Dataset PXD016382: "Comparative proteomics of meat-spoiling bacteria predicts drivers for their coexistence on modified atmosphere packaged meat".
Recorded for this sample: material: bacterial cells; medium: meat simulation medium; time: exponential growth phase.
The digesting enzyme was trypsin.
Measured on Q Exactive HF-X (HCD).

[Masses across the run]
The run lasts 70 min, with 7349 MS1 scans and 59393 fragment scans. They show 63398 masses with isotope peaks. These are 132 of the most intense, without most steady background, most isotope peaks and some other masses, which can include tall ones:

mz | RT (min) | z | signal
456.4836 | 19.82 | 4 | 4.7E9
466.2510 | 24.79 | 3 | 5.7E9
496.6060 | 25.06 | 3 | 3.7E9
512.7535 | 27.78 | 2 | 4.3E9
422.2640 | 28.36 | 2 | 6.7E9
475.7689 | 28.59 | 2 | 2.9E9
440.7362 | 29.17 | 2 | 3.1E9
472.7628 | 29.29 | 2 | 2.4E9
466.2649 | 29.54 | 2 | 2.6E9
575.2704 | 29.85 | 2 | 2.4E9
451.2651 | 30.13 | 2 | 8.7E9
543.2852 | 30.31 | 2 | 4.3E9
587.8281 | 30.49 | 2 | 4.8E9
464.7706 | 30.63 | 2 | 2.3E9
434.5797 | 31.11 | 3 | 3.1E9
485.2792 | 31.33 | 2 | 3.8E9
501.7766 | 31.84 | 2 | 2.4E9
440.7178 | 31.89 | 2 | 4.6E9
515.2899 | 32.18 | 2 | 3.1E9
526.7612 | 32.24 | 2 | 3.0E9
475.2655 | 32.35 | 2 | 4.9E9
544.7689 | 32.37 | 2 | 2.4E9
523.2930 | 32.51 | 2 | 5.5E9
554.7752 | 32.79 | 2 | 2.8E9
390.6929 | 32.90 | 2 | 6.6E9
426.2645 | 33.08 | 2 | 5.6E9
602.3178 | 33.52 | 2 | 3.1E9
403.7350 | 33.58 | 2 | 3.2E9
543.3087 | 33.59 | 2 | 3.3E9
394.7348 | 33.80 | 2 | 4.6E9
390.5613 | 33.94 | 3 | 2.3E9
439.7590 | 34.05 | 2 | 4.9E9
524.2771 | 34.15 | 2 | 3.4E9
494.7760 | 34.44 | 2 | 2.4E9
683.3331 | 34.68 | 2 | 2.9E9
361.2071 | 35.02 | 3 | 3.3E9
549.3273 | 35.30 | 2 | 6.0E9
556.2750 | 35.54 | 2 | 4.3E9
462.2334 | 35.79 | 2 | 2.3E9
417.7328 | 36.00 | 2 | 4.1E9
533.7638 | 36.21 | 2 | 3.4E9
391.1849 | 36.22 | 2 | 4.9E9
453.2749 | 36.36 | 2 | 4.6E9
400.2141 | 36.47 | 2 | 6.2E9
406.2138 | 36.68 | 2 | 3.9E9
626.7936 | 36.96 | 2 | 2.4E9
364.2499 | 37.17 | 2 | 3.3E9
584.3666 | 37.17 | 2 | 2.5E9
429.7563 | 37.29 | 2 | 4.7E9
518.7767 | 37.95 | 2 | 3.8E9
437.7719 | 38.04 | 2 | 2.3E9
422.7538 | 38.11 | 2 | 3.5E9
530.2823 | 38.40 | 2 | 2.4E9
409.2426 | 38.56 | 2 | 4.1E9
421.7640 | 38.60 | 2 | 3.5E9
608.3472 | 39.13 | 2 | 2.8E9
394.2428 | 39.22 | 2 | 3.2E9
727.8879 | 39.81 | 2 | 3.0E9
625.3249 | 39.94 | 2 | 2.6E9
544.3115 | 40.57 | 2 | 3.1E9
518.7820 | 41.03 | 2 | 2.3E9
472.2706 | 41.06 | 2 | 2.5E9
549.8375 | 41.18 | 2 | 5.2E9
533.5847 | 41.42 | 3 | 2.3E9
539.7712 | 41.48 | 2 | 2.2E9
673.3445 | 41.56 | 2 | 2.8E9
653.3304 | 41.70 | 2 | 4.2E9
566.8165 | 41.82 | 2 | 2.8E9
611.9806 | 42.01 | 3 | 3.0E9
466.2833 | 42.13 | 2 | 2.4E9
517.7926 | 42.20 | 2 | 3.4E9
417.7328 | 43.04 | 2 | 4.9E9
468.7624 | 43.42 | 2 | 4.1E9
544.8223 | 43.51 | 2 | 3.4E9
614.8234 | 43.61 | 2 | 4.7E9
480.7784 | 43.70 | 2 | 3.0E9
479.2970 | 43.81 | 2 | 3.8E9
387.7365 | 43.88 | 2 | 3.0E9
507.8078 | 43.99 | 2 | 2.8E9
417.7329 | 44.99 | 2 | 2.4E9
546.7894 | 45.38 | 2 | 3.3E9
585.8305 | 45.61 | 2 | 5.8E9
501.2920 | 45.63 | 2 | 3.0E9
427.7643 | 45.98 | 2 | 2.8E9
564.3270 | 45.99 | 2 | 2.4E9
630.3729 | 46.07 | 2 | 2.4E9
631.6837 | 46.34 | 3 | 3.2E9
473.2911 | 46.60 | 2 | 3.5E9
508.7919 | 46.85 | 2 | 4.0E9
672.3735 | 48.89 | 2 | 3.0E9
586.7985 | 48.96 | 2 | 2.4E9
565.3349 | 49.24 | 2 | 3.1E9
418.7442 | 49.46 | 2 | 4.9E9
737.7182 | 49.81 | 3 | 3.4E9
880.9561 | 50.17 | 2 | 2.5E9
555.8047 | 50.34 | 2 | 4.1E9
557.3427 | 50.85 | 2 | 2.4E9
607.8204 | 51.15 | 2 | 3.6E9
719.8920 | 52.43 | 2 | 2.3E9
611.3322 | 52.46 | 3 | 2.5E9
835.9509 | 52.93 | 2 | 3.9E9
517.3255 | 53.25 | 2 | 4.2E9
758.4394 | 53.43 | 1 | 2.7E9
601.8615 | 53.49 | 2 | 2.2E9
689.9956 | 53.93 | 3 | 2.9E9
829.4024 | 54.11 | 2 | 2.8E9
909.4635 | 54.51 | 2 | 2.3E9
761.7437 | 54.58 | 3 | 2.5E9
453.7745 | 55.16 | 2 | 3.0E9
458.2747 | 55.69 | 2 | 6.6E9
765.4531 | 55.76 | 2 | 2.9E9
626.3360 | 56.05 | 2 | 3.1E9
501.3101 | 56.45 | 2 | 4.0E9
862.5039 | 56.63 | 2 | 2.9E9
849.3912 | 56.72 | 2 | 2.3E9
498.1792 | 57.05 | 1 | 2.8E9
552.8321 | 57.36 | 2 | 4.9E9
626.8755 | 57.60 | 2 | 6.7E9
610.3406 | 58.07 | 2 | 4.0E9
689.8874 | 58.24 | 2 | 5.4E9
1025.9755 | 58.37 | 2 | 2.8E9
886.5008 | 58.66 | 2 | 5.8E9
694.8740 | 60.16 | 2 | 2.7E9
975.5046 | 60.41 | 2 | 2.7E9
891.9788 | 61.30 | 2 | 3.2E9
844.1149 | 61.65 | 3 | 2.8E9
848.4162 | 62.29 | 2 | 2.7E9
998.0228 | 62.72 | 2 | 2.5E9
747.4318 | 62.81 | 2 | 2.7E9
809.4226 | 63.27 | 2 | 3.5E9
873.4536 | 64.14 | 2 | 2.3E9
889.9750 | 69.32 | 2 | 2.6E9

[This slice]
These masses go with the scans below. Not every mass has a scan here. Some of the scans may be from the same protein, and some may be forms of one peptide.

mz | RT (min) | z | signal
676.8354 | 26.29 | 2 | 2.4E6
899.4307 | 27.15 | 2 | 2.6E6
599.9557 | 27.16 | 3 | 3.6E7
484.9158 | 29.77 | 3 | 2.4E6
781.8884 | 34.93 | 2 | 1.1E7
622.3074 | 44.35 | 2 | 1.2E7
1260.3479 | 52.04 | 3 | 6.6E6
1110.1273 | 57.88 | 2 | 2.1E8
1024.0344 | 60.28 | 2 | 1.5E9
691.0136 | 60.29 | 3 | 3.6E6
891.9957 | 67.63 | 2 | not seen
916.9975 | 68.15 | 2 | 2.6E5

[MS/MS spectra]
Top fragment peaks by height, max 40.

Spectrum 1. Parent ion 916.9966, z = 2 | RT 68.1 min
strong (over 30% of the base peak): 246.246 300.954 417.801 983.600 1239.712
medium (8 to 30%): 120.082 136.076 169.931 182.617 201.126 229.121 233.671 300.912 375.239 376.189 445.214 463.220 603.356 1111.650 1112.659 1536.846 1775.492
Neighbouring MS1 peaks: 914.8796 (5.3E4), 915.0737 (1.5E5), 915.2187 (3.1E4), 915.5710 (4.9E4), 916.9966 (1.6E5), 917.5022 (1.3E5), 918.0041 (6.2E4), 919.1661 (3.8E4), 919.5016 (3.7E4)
Assignment: DIFSMGAQPIAVLDSLR
Estimated probability: 0.99
Protein: Phosphoribosylformylglycinamidine synthase subunit PurL (purL, A0ABP2AZ04)
Marked peaks: 375.239 is y3+ +SLR, 603.356 is y5+ +LD, 983.600 is y9+, 1111.650 is y10+ +Q, 1239.712 is y12+ +GA, 229.121 is b2+ +DI, 376.189 is b3+ +F, 463.220 is b4+ +S, 445.214 is b4-H2O+, 201.126 is a2+, 120.082 is imm. F, 1112.659 is y10+ iso1

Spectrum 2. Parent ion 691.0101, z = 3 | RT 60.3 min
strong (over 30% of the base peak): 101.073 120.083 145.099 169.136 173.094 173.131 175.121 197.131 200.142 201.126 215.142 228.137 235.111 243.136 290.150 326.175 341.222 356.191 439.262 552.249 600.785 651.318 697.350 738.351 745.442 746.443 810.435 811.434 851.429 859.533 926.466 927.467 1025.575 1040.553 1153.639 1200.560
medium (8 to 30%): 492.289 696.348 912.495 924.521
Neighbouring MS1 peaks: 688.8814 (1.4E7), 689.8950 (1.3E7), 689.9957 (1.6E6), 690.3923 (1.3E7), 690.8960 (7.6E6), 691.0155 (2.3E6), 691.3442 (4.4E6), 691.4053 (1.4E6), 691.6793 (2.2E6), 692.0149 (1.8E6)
Assignment: TAEQAGSIIPVEISVFDDR with an aluminium ion in place of three protons (+23.958 Da) (unlocalised)
Estimated probability: 0.40
Lower-ranked matches: other (0.60)
Protein: Large ribosomal subunit protein uL11 (rplK, A0A9Q3XTG7), if the peptide is right
Marked peaks: 175.121 is y1+ +R, 290.150 is y2+ +D, 552.249 is y4+ +FD, 651.318 is y5+ +V, 738.351 is y6+ +S, 851.429 is y7+ +I, 1200.560 is y10+ +PVE(al), 600.785 is y10++, 173.094 is b2+ +TA, 145.099 is a2+, 101.073 is imm. Q, 120.083 is imm. F

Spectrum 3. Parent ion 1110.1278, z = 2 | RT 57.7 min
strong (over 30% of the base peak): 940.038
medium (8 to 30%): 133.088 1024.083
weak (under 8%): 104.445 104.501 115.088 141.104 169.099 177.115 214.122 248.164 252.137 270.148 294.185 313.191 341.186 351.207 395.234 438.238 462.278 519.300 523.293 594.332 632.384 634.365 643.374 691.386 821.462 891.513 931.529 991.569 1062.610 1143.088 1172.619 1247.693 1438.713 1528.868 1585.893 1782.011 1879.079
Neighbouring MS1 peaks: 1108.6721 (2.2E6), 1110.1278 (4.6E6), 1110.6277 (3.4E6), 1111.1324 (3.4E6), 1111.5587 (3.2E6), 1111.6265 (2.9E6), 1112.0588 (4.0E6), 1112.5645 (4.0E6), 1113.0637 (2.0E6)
Assignment: ATPAPPVGPALGQAGINIAQFTK
Estimated probability: 0.99
Protein: Large ribosomal subunit protein uL11 (rplK, A0A9Q3XTG7)
Marked peaks: 248.164 is y2+ +TK, 395.234 is y3+ +F, 523.293 is y4+ +Q, 594.332 is y5+ +A, 821.462 is y7+ +NI, 991.569 is y9+ +GI, 1062.610 is y10+ +A, 1247.693 is y12+ +GQ, 1528.868 is y15+ +PAL, 1585.893 is y16+ +G, 1782.011 is y18+ +PV, 891.513 is y18++, 1879.079 is y19+ +P, 940.038 is y19++, 1024.083 is y21++ +PA, 270.148 is b3+ +ATP, 341.186 is b4+ +A, 438.238 is b5+ +P, 634.365 is b7+ +PV, 691.386 is b8+ +G, 931.529 is y19-NH3++, 252.137 is b3-H2O+, 313.191 is a4+, 141.104 is internal PA-CO, 169.099 is internal PA, 294.185 is internal PPV, 351.207 is internal PPVG, 462.278 is internal PAPPV, 519.300 is internal PAPPVG

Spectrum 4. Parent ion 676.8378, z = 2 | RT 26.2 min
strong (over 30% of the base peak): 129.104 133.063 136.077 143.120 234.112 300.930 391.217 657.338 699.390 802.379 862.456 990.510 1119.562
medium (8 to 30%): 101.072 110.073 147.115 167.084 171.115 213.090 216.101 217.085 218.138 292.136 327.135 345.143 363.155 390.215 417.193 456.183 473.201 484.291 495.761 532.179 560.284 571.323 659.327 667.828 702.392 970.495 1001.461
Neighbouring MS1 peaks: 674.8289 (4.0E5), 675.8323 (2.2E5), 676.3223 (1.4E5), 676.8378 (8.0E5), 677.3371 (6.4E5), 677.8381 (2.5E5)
Assignment: KLGANSQYQETN
Estimated probability: 0.99
Protein: MFS transporter (C122C_1983, A0A9Q3SWP1)
Marked peaks: 133.063 is y1+ +N, 234.112 is y2+ +T, 363.155 is y3+ +E, 484.291 is b5+, 571.323 is b6+ +S, 699.390 is b7+ +Q, 862.456 is b8+ +Y, 990.510 is b9+ +Q, 495.761 is b9++, 1119.562 is b10+ +E, 560.284 is b10++, 216.101 is y2-H2O+, 217.085 is y2-NH3+, 345.143 is y3-H2O+, 473.201 is y4-H2O+, 667.828 is p-H2O++, 143.120 is internal LG-CO, 171.115 is internal LG, 292.136 is internal QY, 101.072 is imm. Q, 136.077 is imm. Y

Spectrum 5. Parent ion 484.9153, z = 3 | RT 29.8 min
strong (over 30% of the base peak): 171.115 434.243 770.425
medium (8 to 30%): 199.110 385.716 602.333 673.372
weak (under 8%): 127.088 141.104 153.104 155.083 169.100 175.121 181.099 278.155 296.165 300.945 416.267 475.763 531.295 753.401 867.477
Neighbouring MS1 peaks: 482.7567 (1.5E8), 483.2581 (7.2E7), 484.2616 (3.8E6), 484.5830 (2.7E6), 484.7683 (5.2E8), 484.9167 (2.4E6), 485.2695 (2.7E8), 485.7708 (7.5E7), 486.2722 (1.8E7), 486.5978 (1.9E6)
Assignment: no reliable match

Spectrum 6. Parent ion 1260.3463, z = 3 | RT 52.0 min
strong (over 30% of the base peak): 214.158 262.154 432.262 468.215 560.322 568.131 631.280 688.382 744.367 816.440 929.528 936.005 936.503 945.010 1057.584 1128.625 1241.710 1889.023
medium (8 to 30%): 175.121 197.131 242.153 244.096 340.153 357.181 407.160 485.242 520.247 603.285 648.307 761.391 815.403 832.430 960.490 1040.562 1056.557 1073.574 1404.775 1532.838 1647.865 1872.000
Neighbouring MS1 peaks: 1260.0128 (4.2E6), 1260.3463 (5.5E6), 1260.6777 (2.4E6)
Assignment: unidentified

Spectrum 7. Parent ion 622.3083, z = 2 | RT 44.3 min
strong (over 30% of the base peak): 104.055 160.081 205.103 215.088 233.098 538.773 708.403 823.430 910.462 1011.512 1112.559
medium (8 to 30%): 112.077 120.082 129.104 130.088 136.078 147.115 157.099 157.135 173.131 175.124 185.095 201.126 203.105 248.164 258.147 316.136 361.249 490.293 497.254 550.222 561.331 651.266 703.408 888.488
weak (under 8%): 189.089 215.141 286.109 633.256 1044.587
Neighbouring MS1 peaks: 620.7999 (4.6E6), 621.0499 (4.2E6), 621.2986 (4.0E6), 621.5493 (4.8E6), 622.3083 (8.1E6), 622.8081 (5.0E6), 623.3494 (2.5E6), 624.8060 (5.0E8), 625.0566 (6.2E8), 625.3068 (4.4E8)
Assignment: DFASGTSSRSTK
Estimated probability: 0.65
Lower-ranked matches: other (0.35)
Protein: Alpha-glycerophosphate oxidase (RAK27_15370, A0AAW9JXK7, Carnobacterium maltaromaticum), if the peptide is right
Marked peaks: 147.115 is y1+ +K, 248.164 is y2+ +T, 823.430 is y8+, 910.462 is y9+ +S, 130.088 is y1-NH3+, 120.082 is imm. F

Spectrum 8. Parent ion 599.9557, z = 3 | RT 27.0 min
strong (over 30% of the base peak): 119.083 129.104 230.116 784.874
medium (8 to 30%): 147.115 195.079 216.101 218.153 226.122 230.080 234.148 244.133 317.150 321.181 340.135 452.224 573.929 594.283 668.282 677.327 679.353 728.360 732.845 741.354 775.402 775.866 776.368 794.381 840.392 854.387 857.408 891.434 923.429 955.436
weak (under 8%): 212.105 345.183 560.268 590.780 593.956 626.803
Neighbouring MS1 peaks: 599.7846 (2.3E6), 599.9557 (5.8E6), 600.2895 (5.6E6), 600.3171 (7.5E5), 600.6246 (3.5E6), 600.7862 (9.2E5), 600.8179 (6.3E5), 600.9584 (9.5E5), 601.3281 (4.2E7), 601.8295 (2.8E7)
Assignment: TQSQTSNKEDNLMSSK
Estimated probability: 0.99
Protein: MFS transporter (C122C_1983, A0A9Q3SWP1)
Marked peaks: 147.115 is y1+ +K, 234.148 is y2+ +S, 321.181 is y3+ +S, 452.224 is y4+ +M, 679.353 is y6+ +NL, 794.381 is y7+ +D, 923.429 is y8+ +E, 626.803 is y11++ +SNK, 677.327 is y12++ +T, 741.354 is y13++ +Q, 784.874 is y14++ +S, 230.116 is b2+ +TQ, 317.150 is b3+ +S, 129.104 is y1-H2O+, 776.368 is y7-H2O+, 732.845 is y13-NH3++, 775.866 is y14-H2O++, 840.392 is y15-NH3++, 212.105 is b2-H2O+, 593.956 is p-H2O+++, 594.283 is p-NH3+++, 216.101 is internal QS, 230.080 is internal DN
Likely also present: DKTSVGM(ox)MDAK, 2+, precursor 599.78. Ions: 218.153 is y2+, 244.133 is b2+, 345.183 is b3+, 668.282 is y6+, 854.387 is y8+, 955.436 is y9+

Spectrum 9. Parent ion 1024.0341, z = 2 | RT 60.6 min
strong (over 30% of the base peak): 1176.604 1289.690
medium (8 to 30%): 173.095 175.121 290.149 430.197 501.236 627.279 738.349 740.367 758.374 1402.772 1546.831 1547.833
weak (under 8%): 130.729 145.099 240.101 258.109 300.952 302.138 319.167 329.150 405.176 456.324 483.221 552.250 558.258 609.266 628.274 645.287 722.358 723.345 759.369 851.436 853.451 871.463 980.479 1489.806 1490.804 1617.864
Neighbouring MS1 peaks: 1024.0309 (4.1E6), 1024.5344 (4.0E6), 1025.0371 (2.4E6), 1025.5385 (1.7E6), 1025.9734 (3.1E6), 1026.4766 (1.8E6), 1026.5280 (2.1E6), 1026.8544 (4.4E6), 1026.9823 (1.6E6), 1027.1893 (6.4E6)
Assignment: TAEQAGSIIPVEISVFDDR
Estimated probability: 0.99
Protein: Large ribosomal subunit protein uL11 (rplK, A0A9Q3XTG7)
Marked peaks: 175.121 is y1+ +R, 290.149 is y2+ +D, 405.176 is y3+ +D, 552.250 is y4+ +F, 738.349 is y6+ +SV, 851.436 is y7+ +I, 980.479 is y8+ +E, 1176.604 is y10+ +PV, 1289.690 is y11+ +I, 1402.772 is y12+ +I, 1489.806 is y13+ +S, 1546.831 is y14+ +G, 1617.864 is y15+ +A, 173.095 is b2+ +TA, 302.138 is b3+ +E, 430.197 is b4+ +Q, 501.236 is b5+ +A, 558.258 is b6+ +G, 645.287 is b7+ +S, 758.374 is b8+ +I, 871.463 is b9+ +I, 483.221 is b5-H2O+, 627.279 is b7-H2O+, 740.367 is b8-H2O+, 853.451 is b9-H2O+, 145.099 is a2+, 329.150 is internal AEQ, 1490.804 is y13+ iso1, 1547.833 is y14+ iso1

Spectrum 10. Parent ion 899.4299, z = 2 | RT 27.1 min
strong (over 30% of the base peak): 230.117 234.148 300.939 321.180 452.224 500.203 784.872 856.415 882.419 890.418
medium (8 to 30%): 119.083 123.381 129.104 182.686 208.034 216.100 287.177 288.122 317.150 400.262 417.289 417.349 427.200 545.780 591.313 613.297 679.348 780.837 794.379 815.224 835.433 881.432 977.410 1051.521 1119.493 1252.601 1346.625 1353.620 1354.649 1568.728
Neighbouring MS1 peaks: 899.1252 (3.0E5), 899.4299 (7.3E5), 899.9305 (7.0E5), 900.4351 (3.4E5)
The same neutral mass as scan 8, at another charge and at about the same time. Recurring here: scan 8's b2+, b3+, y2+, y3+, y4+, y6+, y7+ and y14++.
Assignment: TQSQTSNKEDNLMSSK
Estimated probability: 0.99
Protein: MFS transporter (C122C_1983, A0A9Q3SWP1)
Marked peaks: 234.148 is y2+ +SK, 321.180 is y3+ +S, 452.224 is y4+ +M, 679.348 is y6+ +NL, 794.379 is y7+ +D, 1051.521 is y9+ +KE, 1252.601 is y11+ +SN, 1353.620 is y12+ +T, 1568.728 is y14+ +SQ, 784.872 is y14++, 230.117 is b2+ +TQ, 317.150 is b3+ +S, 1119.493 is b10+, 1346.625 is b12+ +NL, 129.104 is y1-H2O+, 427.200 is b4-H2O+, 890.418 is p-H2O++, 216.100 is internal QS

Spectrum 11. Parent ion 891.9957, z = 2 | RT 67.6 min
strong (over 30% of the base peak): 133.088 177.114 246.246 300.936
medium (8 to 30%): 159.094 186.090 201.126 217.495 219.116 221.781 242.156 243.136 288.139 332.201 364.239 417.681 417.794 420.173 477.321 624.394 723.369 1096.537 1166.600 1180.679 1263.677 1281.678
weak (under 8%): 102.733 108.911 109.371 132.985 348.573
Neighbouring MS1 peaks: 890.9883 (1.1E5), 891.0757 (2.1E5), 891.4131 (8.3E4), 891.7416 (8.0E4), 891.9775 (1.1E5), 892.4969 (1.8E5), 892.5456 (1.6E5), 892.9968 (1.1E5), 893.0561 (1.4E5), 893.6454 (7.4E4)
Assignment: none found

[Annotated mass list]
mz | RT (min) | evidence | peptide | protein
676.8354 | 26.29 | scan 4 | KLGANSQYQETN | MFS transporter (A0A9Q3SWP1)
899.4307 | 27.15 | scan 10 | TQSQTSNKEDNLMSSK | MFS transporter (A0A9Q3SWP1)
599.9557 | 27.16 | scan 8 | TQSQTSNKEDNLMSSK | MFS transporter (A0A9Q3SWP1)
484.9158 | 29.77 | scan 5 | unlabelled | -
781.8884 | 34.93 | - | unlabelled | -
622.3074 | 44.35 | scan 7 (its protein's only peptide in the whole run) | DFASGTSSRSTK (uncertain) | Alpha-glycerophosphate oxidase (A0AAW9JXK7), if the peptide is right (rests on one peptide)
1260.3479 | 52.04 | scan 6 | unlabelled | -
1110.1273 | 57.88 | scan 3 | ATPAPPVGPALGQAGINIAQFTK | rplK
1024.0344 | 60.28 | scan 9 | TAEQAGSIIPVEISVFDDR | rplK
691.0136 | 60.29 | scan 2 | TAEQAGSIIPVEISVFDDR + an aluminium ion in place of three protons (+23.958 Da) (site open) (only a guess) | rplK, if the peptide is right
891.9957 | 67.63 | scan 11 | unlabelled | -
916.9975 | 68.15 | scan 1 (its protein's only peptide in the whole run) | DIFSMGAQPIAVLDSLR | purL (rests on one peptide)

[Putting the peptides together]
- Scans 3 and 9: 2 peptides of Large ribosomal subunit protein uL11 (rplK, A0A9Q3XTG7). These scans cover residues 18-40 and 46-64 of its 154 residues. Scan 2 may belong here too.
- Scans 4, 8 and 10: 2 peptides of MFS transporter (C122C_1983, A0A9Q3SWP1). These scans cover residues 2-17 and 415-426 of its 426 residues.